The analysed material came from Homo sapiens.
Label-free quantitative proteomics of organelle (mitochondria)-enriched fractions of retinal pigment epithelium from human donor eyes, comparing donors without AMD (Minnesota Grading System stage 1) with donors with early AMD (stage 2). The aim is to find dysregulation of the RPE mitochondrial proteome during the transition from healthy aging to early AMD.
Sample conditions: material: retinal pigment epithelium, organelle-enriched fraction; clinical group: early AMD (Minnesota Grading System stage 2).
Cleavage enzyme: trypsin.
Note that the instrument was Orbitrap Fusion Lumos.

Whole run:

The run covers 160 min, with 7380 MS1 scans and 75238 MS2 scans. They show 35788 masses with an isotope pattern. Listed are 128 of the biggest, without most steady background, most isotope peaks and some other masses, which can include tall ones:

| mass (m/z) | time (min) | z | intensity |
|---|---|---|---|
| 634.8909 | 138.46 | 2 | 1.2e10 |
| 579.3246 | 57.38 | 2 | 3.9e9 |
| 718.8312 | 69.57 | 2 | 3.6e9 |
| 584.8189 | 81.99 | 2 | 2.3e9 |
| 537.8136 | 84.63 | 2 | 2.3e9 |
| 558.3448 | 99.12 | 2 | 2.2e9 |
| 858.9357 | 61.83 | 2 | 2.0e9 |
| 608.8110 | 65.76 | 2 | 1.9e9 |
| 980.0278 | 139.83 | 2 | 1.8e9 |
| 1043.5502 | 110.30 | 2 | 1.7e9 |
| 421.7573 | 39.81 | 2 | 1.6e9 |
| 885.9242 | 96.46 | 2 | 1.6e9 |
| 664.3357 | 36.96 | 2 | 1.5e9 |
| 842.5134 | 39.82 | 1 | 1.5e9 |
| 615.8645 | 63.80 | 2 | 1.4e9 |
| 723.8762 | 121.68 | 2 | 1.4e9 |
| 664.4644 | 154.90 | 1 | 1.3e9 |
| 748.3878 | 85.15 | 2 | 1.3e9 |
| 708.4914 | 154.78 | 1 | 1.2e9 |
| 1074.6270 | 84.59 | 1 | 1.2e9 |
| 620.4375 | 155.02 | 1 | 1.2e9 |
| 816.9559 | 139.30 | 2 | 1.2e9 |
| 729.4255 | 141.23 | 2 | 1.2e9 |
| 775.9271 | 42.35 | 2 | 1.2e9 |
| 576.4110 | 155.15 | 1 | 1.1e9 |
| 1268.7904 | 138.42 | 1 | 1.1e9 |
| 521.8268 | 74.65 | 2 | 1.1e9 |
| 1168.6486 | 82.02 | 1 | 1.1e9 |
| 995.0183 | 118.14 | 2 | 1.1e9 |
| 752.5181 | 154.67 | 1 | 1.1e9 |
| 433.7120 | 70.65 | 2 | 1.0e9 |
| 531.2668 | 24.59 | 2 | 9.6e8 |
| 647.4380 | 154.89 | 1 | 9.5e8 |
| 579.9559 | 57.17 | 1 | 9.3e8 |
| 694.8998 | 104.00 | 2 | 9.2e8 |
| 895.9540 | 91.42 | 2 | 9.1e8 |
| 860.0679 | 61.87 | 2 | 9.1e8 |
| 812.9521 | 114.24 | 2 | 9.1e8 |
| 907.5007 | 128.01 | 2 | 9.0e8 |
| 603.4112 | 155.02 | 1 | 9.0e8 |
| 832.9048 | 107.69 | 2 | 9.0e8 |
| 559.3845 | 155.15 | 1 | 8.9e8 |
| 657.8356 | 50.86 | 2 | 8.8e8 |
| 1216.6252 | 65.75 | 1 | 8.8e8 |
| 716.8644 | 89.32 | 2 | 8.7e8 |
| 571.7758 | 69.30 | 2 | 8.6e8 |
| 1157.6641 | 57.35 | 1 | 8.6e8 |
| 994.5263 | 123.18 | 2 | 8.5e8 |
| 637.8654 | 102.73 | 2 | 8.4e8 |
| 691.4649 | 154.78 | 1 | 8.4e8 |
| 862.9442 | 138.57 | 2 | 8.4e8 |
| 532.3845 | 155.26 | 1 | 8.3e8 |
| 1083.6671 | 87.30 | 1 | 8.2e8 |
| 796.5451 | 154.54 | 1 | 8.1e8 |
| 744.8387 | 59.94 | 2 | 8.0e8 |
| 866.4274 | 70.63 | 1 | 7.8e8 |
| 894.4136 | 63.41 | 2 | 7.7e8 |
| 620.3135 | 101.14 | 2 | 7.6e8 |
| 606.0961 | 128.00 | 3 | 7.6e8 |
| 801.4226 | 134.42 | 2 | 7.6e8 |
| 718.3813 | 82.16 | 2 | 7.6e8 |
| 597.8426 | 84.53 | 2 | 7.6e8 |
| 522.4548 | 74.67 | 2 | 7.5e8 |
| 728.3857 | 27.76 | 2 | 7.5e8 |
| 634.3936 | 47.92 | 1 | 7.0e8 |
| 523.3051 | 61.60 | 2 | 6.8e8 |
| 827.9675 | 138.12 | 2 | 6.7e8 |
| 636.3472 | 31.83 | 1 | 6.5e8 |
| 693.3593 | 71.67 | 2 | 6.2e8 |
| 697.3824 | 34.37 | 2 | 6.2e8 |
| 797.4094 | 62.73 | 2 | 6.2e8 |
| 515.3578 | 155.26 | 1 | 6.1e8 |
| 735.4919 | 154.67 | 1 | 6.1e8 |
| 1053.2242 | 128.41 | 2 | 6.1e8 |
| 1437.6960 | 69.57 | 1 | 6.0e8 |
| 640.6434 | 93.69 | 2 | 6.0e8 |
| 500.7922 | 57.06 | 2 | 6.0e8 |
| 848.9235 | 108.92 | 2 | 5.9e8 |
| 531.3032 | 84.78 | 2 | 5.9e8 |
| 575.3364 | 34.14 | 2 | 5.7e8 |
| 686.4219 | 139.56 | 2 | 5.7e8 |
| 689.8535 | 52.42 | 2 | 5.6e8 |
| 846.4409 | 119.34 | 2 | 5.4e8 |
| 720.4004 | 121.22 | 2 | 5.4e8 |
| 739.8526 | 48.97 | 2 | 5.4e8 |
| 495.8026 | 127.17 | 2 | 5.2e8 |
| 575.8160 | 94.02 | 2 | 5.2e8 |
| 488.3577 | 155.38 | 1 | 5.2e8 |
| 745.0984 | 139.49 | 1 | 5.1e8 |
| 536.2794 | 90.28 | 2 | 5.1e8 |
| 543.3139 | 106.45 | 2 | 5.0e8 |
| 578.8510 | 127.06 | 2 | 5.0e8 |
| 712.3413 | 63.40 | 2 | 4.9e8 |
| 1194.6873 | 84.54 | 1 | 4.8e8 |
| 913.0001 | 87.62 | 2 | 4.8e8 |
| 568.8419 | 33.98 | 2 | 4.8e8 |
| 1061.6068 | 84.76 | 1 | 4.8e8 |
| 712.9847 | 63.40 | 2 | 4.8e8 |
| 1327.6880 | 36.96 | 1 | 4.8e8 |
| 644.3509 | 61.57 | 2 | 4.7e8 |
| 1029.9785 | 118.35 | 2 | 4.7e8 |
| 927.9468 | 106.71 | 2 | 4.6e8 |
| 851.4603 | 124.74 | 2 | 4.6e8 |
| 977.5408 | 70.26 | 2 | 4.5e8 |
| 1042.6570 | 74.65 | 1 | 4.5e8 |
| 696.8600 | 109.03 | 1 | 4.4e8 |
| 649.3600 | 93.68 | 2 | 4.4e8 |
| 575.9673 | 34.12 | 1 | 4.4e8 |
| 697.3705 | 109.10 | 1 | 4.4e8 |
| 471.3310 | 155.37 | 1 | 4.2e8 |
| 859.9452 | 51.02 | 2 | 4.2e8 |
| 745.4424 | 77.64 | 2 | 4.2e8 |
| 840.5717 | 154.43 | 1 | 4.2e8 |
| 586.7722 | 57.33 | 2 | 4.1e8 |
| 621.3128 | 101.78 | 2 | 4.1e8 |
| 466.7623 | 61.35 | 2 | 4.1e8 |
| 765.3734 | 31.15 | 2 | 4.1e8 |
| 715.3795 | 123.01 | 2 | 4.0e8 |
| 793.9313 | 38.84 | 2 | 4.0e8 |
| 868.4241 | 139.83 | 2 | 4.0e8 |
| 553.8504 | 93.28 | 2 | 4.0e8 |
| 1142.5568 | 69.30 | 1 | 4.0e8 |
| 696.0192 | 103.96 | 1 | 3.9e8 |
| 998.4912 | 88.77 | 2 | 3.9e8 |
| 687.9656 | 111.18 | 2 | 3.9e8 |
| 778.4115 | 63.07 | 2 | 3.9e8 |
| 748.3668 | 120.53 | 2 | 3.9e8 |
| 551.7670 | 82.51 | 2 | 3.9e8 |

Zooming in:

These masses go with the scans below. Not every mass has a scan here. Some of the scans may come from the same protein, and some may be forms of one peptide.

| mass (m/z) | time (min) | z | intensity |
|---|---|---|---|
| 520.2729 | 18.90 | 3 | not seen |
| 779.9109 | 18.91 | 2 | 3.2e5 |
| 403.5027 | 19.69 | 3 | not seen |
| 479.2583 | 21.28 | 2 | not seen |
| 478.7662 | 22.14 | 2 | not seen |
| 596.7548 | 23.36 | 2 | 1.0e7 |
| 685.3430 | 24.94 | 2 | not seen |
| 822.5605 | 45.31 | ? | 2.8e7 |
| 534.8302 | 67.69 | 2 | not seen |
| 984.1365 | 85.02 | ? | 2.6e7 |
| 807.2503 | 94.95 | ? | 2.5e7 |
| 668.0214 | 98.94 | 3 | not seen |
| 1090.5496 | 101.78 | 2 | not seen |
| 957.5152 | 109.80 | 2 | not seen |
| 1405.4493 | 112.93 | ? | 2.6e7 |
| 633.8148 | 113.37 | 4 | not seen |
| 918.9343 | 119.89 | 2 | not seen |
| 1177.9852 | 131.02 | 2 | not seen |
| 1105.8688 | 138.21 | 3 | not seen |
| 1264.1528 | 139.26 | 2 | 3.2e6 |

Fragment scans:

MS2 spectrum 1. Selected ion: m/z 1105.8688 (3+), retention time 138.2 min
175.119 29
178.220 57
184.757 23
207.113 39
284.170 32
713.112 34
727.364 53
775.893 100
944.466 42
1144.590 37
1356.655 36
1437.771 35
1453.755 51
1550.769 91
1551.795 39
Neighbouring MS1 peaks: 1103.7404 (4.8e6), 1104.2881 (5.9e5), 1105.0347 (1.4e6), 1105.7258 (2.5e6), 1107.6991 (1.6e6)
Match: AYSPAIQMFQQIAADEPPPDGC(cam)NAFVVIHK as its M+1 isotope
ID confidence: low
From: UDP-glucose:glycoprotein glucosyltransferase 2 (UGGT2, Q9NYU1), if the peptide is right
Marked peaks: 284.170 [y2+ +HK] | 1144.590 [y10+] | 1356.655 [y12+ +PD] | 727.364 [y13++ +P] | 1550.769 [y14+ +P] | 775.893 [y14++] | 207.113 [a2+]

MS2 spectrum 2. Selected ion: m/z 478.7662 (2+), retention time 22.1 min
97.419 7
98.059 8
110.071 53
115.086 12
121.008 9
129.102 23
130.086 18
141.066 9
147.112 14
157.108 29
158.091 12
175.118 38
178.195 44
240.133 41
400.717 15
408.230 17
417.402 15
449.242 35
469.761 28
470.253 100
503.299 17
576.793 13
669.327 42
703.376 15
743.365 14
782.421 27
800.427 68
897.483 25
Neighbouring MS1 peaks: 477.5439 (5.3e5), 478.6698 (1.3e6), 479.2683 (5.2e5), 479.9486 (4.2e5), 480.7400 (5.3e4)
Match: RPAETNLR
ID confidence: high
From: Glutamine synthetase (GLUL, P15104)
Marked peaks: 175.118 [y1+ +R] | 503.299 [y4+ +TNL] | 703.376 [y6+ +AE] | 800.427 [y7+ +P] | 400.717 [y7++] | 669.327 [b6+] | 782.421 [b7+ +L] | 157.108 [y1-H2O+] | 158.091 [y1-NH3+] | 469.761 [p-H2O++] | 470.253 [p-NH3++]

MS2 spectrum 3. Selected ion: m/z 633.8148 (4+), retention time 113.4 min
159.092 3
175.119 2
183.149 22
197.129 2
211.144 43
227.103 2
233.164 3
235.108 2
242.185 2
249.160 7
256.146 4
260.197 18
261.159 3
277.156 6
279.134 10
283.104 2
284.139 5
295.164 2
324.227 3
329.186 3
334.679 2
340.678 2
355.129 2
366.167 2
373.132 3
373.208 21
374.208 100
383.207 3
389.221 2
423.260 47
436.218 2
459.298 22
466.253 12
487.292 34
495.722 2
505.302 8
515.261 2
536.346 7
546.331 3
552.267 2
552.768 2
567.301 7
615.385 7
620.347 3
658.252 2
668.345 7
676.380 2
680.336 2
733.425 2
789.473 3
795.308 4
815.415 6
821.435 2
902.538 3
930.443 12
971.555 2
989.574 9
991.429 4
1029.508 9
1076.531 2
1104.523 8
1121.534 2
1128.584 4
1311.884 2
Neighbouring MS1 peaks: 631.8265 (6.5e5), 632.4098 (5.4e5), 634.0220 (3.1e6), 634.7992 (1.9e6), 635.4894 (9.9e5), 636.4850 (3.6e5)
Match: QGDPNYHPVLPWVVDFTTPHGR
ID confidence: fairly high
From: WD repeat-containing protein 81 (WDR81, Q562E7)
Marked peaks: 175.119 [y1+ +R] | 466.253 [y4+ +PHG] | 567.301 [y5+ +T] | 668.345 [y6+ +T] | 334.679 [y6++] | 815.415 [y7+ +F] | 930.443 [y8+ +D] | 1029.508 [y9+ +V] | 515.261 [y9++] | 1128.584 [y10+ +V] | 1121.534 [b10+] | 283.104 [b3-H2O+] | 658.252 [b6-NH3+] | 795.308 [b7-NH3+] | 991.429 [b9-NH3+] | 495.722 [b9-H2O++] | 1104.523 [b10-NH3+] | 552.267 [b10-H2O++] | 552.768 [b10-NH3++] | 159.092 [immonium W]

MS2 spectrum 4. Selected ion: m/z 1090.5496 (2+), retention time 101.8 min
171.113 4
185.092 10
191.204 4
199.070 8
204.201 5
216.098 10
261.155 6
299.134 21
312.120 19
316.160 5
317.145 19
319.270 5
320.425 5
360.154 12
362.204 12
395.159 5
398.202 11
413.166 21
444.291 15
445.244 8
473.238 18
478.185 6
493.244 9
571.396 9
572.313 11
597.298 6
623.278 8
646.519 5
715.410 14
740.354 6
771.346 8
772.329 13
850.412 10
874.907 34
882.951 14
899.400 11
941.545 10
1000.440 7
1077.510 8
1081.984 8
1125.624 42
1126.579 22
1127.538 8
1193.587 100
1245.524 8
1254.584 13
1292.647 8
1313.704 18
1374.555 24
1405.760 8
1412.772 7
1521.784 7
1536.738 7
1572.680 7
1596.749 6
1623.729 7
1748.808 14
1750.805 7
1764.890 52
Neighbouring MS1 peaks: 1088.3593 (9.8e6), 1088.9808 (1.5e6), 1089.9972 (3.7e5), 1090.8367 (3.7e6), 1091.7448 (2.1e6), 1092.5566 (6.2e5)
Match: TNTVPFDLVPHEDGVDVAVR
ID confidence: fairly high
From: Mitochondrial ubiquitin ligase activator of NFKB 1 (MUL1, Q969V5)
Marked peaks: 444.291 [y4+] | 715.410 [y7+ +GVD] | 1193.587 [y11+] | 597.298 [y11++] | 1292.647 [y12+ +V] | 1764.890 [y16+] | 882.951 [y16++] | 216.098 [b2+ +TN] | 317.145 [b3+ +T] | 199.070 [b2-NH3+] | 299.134 [b3-H2O+] | 398.202 [b4-H2O+] | 360.154 [int. PFD] | 445.244 [int. TVPF] | 473.238 [int. PFDL]

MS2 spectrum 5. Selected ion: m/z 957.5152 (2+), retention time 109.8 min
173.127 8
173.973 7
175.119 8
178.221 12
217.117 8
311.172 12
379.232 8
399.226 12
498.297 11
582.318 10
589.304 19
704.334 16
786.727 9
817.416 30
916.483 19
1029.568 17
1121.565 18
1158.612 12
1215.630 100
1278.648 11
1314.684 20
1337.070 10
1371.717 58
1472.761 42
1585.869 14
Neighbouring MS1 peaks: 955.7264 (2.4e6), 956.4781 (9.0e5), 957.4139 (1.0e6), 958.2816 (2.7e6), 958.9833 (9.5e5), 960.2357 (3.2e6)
Match: VGATLTGVGELVLDNNSVR
ID confidence: high
From: Mitochondrial ubiquitin ligase activator of NFKB 1 (MUL1, Q969V5)
Marked peaks: 175.119 [y1+ +R] | 589.304 [y5+] | 704.334 [y6+ +D] | 817.416 [y7+ +L] | 916.483 [y8+ +V] | 1029.568 [y9+ +L] | 1158.612 [y10+ +E] | 1215.630 [y11+ +G] | 1371.717 [y13+ +GV] | 1472.761 [y14+ +T] | 1585.869 [y15+ +L] | 311.172 [b4-H2O+] | 582.318 [b7-H2O+] | 399.226 [int. VGEL]

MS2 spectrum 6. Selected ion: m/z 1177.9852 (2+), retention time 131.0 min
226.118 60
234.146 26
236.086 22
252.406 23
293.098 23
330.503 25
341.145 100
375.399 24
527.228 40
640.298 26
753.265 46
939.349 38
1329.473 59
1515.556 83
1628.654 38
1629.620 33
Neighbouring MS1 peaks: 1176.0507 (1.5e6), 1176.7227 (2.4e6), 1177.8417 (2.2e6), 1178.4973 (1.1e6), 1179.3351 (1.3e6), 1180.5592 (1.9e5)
Match: SLPQDWLWC(cam)ETWC(cam)DDESK
ID confidence: fairly high
From: UDP-glucose:glycoprotein glucosyltransferase 2 (UGGT2, Q9NYU1)
Marked peaks: 234.146 [y2+ +SK] | 753.265 [y6+] | 939.349 [y7+ +W] | 1329.473 [y10+ +C(cam)ET] | 1515.556 [y11+ +W] | 1628.654 [y12+ +L] | 226.118 [int. PQ] | 341.145 [int. PQD] | 527.228 [int. PQDW]

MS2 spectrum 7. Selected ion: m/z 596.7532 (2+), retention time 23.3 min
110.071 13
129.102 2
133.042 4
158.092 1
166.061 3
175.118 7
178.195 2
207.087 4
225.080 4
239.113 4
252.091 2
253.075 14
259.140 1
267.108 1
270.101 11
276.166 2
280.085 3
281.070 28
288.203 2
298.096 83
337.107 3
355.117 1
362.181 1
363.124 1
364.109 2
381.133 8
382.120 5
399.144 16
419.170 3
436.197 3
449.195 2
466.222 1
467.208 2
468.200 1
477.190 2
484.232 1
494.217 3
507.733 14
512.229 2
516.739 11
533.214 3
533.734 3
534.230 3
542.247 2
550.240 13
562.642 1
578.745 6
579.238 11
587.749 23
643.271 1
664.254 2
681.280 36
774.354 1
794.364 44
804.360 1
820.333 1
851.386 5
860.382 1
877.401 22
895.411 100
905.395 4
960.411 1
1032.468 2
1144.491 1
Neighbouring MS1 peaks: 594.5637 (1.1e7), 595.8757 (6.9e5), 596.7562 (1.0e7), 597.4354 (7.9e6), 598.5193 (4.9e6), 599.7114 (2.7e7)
Match: C(cam)HTIMNC(cam)TR
ID confidence: high
From: Succinate dehydrogenase [ubiquinone] iron-sulfur subunit, mitochondrial (SDHB, P21912)
Marked peaks: 175.118 [y1+ +R] | 276.166 [y2+ +T] | 436.197 [y3+ +C(cam)] | 550.240 [y4+ +N] | 681.280 [y5+ +M] | 794.364 [y6+ +I] | 895.411 [y7+ +T] | 1032.468 [y8+ +H] | 516.739 [y8++] | 298.096 [b2+ +C(cam)H] | 399.144 [b3+ +T] | 512.229 [b4+ +I] | 643.271 [b5+ +M] | 158.092 [y1-NH3+] | 259.140 [y2-NH3+] | 419.170 [y3-NH3+] | 533.214 [y4-NH3+] | 267.108 [y4-NH3++] | 664.254 [y5-NH3+] | 877.401 [y7-H2O+] | 507.733 [y8-H2O++] | 280.085 [b2-H2O+] | 381.133 [b3-H2O+] | 494.217 [b4-H2O+] | 133.042 [a1+] | 270.101 [a2+] | 484.232 [a4+] | 587.749 [p-H2O++] | 239.113 [int. HT] | 110.071 [immonium H]

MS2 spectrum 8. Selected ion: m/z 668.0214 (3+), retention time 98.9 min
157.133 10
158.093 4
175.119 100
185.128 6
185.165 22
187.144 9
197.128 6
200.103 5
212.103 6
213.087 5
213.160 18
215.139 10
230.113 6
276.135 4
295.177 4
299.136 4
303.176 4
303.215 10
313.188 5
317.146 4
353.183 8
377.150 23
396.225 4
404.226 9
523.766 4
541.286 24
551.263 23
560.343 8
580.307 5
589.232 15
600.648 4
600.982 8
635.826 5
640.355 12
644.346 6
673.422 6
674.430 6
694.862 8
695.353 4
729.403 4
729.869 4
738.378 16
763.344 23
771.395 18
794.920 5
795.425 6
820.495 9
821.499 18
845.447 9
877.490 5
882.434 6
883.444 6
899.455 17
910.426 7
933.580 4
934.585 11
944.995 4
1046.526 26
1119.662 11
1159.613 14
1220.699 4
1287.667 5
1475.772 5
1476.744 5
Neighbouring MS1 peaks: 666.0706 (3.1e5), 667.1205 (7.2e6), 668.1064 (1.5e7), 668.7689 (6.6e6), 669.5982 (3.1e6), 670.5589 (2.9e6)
Match: LAQTLSTQLFQMVHTQR
ID confidence: high
From: Arfaptin-1 (ARFIP1, P53367)
Marked peaks: 175.119 [y1+ +R] | 303.176 [y2+ +Q] | 404.226 [y3+ +T] | 541.286 [y4+ +H] | 640.355 [y5+ +V] | 771.395 [y6+ +M] | 899.455 [y7+ +Q] | 1046.526 [y8+ +F] | 523.766 [y8++] | 1159.613 [y9+ +L] | 580.307 [y9++] | 1287.667 [y10+ +Q] | 694.862 [y11++ +T] | 738.378 [y12++ +S] | 794.920 [y13++ +L] | 845.447 [y14++ +T] | 944.995 [y16++ +AQ] | 185.128 [b2+ +LA] | 313.188 [b3+ +Q] | 158.093 [y1-NH3+] | 882.434 [y7-NH3+] | 635.826 [y10-NH3++] | 729.869 [y12-NH3++] | 295.177 [b3-H2O+] | 396.225 [b4-H2O+] | 157.133 [a2+] | 200.103 [int. AQ] | 212.103 [int. QT-H2O] | 230.113 [int. QT] | 276.135 [int. FQ] | 299.136 [int. STQ-H2O] | 317.146 [int. STQ] | 795.425 [y13++ isotope] | 883.444 [y7-NH3+ isotope]
Another precursor seems to contribute: LTGQLFLGGSIVK/2 at m/z 666.90, with 215.139 [b2+] | 560.343 [y6+] | 673.422 [y7+] | 820.495 [y8+] | 933.580 [y9+]

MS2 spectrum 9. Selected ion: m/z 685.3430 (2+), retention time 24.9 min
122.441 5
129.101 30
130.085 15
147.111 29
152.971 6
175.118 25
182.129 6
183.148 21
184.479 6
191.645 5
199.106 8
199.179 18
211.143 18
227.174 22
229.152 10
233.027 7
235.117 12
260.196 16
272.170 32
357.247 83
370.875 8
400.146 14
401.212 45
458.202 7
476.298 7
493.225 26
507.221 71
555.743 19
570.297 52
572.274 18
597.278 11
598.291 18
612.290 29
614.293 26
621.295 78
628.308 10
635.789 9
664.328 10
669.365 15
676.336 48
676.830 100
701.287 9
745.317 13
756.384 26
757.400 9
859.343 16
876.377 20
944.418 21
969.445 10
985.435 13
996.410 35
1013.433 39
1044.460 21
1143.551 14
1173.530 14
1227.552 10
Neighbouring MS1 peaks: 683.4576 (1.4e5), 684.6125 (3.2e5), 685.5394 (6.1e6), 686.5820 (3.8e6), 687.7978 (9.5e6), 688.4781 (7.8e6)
Match: RRGEDMMHPLK
ID confidence: high
From: DnaJ homolog subfamily A member 2 (DNAJA2, O60884)
Marked peaks: 147.111 [y1+ +K] | 260.196 [y2+ +L] | 357.247 [y3+ +P] | 756.384 [y6+ +MMH] | 614.293 [b5+] | 876.377 [b7+ +MM] | 1013.433 [b8+ +H] | 507.221 [b8++] | 555.743 [b9++ +P] | 612.290 [b10++ +L] | 129.101 [y1-H2O+] | 130.085 [y1-NH3+] | 476.298 [y4-H2O+] | 598.291 [y10-H2O++] | 597.278 [b5-NH3+] | 859.343 [b7-NH3+] | 996.410 [b8-NH3+] | 985.435 [a8+] | 676.336 [p-H2O++] | 676.830 [p-NH3++] | 183.148 [int. PL-CO] | 211.143 [int. PL] | 235.117 [int. HP] | 400.146 [int. MMH]

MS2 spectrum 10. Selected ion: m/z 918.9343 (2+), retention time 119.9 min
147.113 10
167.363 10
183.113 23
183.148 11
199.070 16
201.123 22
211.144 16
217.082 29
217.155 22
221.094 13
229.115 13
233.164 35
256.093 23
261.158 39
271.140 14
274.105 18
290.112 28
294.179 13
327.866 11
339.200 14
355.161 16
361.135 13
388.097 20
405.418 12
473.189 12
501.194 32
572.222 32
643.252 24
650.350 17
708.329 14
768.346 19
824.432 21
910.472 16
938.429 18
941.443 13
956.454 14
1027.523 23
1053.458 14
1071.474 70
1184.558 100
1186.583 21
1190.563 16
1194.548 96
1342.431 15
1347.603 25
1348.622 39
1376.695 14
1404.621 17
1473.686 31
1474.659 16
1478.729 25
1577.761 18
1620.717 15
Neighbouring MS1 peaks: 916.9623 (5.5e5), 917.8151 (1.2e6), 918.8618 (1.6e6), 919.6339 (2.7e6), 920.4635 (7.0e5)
Match: SASDPIHTFDLYGSEVV
ID confidence: high
From: WD repeat-containing protein 81 (WDR81, Q562E7)
Marked peaks: 217.155 [y2+ +VV] | 361.135 [b4+] | 708.329 [b7+ +PIH] | 956.454 [b9+ +TF] | 1071.474 [b10+ +D] | 1184.558 [b11+ +L] | 1620.717 [b15+] | 938.429 [b9-H2O+] | 1053.458 [b10-H2O+] | 256.093 [int. ASD-H2O] | 274.105 [int. ASD]

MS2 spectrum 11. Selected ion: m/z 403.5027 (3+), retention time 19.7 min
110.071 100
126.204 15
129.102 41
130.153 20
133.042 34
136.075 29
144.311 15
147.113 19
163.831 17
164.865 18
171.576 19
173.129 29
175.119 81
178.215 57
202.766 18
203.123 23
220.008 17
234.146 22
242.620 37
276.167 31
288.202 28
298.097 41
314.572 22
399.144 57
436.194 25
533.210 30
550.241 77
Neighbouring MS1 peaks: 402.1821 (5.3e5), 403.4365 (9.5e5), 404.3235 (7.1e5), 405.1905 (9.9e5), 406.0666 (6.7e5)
Relative to scan 7, this peptide measures about 15.99 Da heavier. Shared peaks include that scan's b2+, b3+, y1+, y2+, y3+ and y4+.
Match: C(cam)HTIM(ox)NC(cam)TR
ID confidence: high
From: Succinate dehydrogenase [ubiquinone] iron-sulfur subunit, mitochondrial (SDHB, P21912)
Marked peaks: 175.119 [y1+ +R] | 276.167 [y2+ +T] | 436.194 [y3+ +C(cam)] | 550.241 [y4+ +N] | 298.097 [b2+ +C(cam)H] | 399.144 [b3+ +T] | 533.210 [y4-NH3+] | 133.042 [a1+] | 110.071 [immonium H]

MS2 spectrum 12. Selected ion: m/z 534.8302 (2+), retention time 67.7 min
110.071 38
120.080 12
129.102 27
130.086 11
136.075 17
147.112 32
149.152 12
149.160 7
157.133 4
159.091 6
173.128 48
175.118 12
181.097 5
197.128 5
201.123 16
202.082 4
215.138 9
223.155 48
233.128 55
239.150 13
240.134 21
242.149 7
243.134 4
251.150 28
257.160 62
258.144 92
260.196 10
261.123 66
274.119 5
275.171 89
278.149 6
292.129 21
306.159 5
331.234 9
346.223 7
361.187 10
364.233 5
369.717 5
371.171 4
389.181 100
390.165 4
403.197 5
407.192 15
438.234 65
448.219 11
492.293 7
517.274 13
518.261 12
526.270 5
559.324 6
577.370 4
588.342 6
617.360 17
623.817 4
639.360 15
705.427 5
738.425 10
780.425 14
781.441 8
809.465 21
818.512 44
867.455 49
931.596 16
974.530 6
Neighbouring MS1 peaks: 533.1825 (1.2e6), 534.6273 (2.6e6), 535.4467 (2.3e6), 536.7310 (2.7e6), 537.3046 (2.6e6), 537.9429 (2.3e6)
Match: HILQFVAIK
ID confidence: high
From: ADP-ribose pyrophosphatase, mitochondrial (NUDT9, Q9BW91)
Marked peaks: 147.112 [y1+ +K] | 260.196 [y2+ +I] | 331.234 [y3+ +A] | 577.370 [y5+ +FV] | 705.427 [y6+ +Q] | 818.512 [y7+ +L] | 931.596 [y8+ +I] | 251.150 [b2+ +HI] | 364.233 [b3+ +L] | 492.293 [b4+ +Q] | 639.360 [b5+ +F] | 738.425 [b6+ +V] | 369.717 [b6++] | 809.465 [b7+ +A] | 129.102 [y1-H2O+] | 130.086 [y1-NH3+] | 346.223 [b3-H2O+] | 223.155 [a2+] | 110.071 [immonium H] | 120.080 [immonium F]

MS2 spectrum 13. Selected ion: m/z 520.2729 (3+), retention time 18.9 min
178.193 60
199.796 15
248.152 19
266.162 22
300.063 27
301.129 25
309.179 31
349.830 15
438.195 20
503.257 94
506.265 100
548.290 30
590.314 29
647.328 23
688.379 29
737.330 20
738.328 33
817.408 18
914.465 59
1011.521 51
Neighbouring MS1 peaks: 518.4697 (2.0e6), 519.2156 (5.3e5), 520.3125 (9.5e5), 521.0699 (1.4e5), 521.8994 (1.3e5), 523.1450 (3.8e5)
Match: HKNPAPPEGKPSSGR
ID confidence: high
From: BLOC-1-related complex subunit 6 (BORCS6, Q96GS4)
Marked peaks: 503.257 [y5+] | 688.379 [y7+ +GK] | 817.408 [y8+ +E] | 914.465 [y9+ +P] | 1011.521 [y10+ +P] | 506.265 [y10++] | 590.314 [y12++ +PA] | 647.328 [y13++ +N] | 266.162 [b2+ +HK] | 548.290 [b5+ +NPA] | 248.152 [b2-H2O+]

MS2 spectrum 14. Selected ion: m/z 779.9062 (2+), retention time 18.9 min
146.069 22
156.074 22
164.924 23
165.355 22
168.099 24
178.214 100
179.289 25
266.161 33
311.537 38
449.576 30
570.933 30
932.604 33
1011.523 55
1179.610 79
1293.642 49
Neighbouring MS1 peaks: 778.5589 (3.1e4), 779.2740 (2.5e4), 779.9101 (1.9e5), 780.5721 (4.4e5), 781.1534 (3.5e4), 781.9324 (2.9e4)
Match: HKNPAPPEGKPSSGR
ID confidence: low
From: BLOC-1-related complex subunit 6 (BORCS6, Q96GS4), if the peptide is right
Marked peaks: 1011.523 [y10+] | 1179.610 [y12+ +PA] | 1293.642 [y13+ +N] | 266.161 [b2+ +HK]

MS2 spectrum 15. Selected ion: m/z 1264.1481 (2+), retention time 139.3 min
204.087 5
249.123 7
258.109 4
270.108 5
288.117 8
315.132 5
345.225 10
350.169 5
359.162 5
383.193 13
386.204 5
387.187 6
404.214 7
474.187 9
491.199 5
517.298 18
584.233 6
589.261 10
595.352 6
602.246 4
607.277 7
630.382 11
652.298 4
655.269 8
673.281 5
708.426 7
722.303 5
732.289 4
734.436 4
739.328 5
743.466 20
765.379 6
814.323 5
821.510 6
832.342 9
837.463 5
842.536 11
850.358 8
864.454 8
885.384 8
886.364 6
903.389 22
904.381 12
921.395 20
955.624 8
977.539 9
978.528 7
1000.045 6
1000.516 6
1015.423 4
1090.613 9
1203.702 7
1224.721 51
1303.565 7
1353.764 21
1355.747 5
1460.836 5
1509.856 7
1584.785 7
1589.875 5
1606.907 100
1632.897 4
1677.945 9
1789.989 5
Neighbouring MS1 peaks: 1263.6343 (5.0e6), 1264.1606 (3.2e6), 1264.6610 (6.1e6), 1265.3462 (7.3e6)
Match: TFTGEADQAPGVEPGDIVLLLQEK
ID confidence: high
From: DnaJ homolog subfamily A member 2 (DNAJA2, O60884)
Marked peaks: 404.214 [y3+ +QEK] | 517.298 [y4+ +L] | 630.382 [y5+ +L] | 743.466 [y6+ +L] | 842.536 [y7+ +V] | 955.624 [y8+ +I] | 1224.721 [y11+ +PGD] | 1353.764 [y12+ +E] | 1509.856 [y14+ +GV] | 1606.907 [y15+ +P] | 1677.945 [y16+ +A] | 249.123 [b2+ +TF] | 350.169 [b3+ +T] | 607.277 [b6+ +GEA] | 722.303 [b7+ +D] | 850.358 [b8+ +Q] | 921.395 [b9+ +A] | 386.204 [y3-H2O+] | 387.187 [y3-NH3+] | 1589.875 [y15-NH3+] | 589.261 [b6-H2O+] | 832.342 [b8-H2O+] | 903.389 [b9-H2O+] | 258.109 [int. QE] | 270.108 [int. PGD] | 288.117 [int. TGE] | 315.132 [int. ADQ] | 383.193 [int. PGVE]

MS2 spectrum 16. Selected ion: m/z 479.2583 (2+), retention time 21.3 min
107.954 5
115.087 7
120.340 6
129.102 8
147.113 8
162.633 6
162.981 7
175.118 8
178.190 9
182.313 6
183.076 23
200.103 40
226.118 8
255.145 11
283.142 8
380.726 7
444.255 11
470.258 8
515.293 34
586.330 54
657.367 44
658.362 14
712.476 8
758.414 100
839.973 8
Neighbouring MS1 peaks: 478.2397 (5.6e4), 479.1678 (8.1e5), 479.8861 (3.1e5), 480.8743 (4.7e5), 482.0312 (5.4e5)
Match: AQTAAATAPR
ID confidence: high
From: Succinate dehydrogenase [ubiquinone] iron-sulfur subunit, mitochondrial (SDHB, P21912)
Marked peaks: 175.118 [y1+ +R] | 444.255 [y4+ +TAP] | 515.293 [y5+ +A] | 586.330 [y6+ +A] | 657.367 [y7+ +A] | 758.414 [y8+ +T] | 200.103 [b2+ +AQ] | 255.145 [y2-NH3+] | 183.076 [b2-NH3+] | 283.142 [b3-H2O+]

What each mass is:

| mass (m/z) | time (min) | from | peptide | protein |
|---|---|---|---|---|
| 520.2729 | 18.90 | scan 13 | HKNPAPPEGKPSSGR | BORCS6 |
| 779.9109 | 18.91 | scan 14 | HKNPAPPEGKPSSGR (uncertain) | BORCS6, if the peptide is right |
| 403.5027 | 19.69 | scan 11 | C(cam)HTIM(ox)NC(cam)TR | SDHB |
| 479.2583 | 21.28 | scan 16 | AQTAAATAPR | SDHB |
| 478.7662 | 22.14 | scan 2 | RPAETNLR | GLUL |
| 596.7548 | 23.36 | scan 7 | C(cam)HTIMNC(cam)TR | SDHB |
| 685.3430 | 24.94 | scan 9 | RRGEDMMHPLK | DNAJA2 |
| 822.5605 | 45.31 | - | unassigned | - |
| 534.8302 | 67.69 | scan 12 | HILQFVAIK | NUDT9 |
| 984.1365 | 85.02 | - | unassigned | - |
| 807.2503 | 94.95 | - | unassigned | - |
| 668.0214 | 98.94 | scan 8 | LAQTLSTQLFQMVHTQR | ARFIP1 |
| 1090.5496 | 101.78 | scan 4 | TNTVPFDLVPHEDGVDVAVR | MUL1 |
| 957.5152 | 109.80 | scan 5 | VGATLTGVGELVLDNNSVR | MUL1 |
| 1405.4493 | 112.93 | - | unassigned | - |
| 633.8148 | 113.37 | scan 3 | QGDPNYHPVLPWVVDFTTPHGR | WDR81 |
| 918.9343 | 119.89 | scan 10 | SASDPIHTFDLYGSEVV | WDR81 |
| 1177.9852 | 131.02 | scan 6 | SLPQDWLWC(cam)ETWC(cam)DDESK | UGGT2 |
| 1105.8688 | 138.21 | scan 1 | AYSPAIQMFQQIAADEPPPDGC(cam)NAFVVIHK as its M+1 isotope (uncertain) | UGGT2, if the peptide is right |
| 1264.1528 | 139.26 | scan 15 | TFTGEADQAPGVEPGDIVLLLQEK | DNAJA2 |

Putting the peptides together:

- Scans 3 and 10: 2 peptides of WD repeat-containing protein 81 (WDR81, Q562E7). These scans cover residues 374-395 and 1867-1883 of its 1941 residues.
- Scans 4 and 5: 2 peptides of Mitochondrial ubiquitin ligase activator of NFKB 1 (MUL1, Q969V5). These scans cover residues 121-140 and 191-209 of its 352 residues.
- Scans 7, 11 and 16: 2 peptides of Succinate dehydrogenase [ubiquinone] iron-sulfur subunit, mitochondrial (SDHB, P21912). These scans cover residues 29-38 and 243-251 of its 280 residues.
- Scans 9 and 15: 2 peptides of DnaJ homolog subfamily A member 2 (DNAJA2, O60884). These scans cover residues 111-121 and 232-255 of its 412 residues.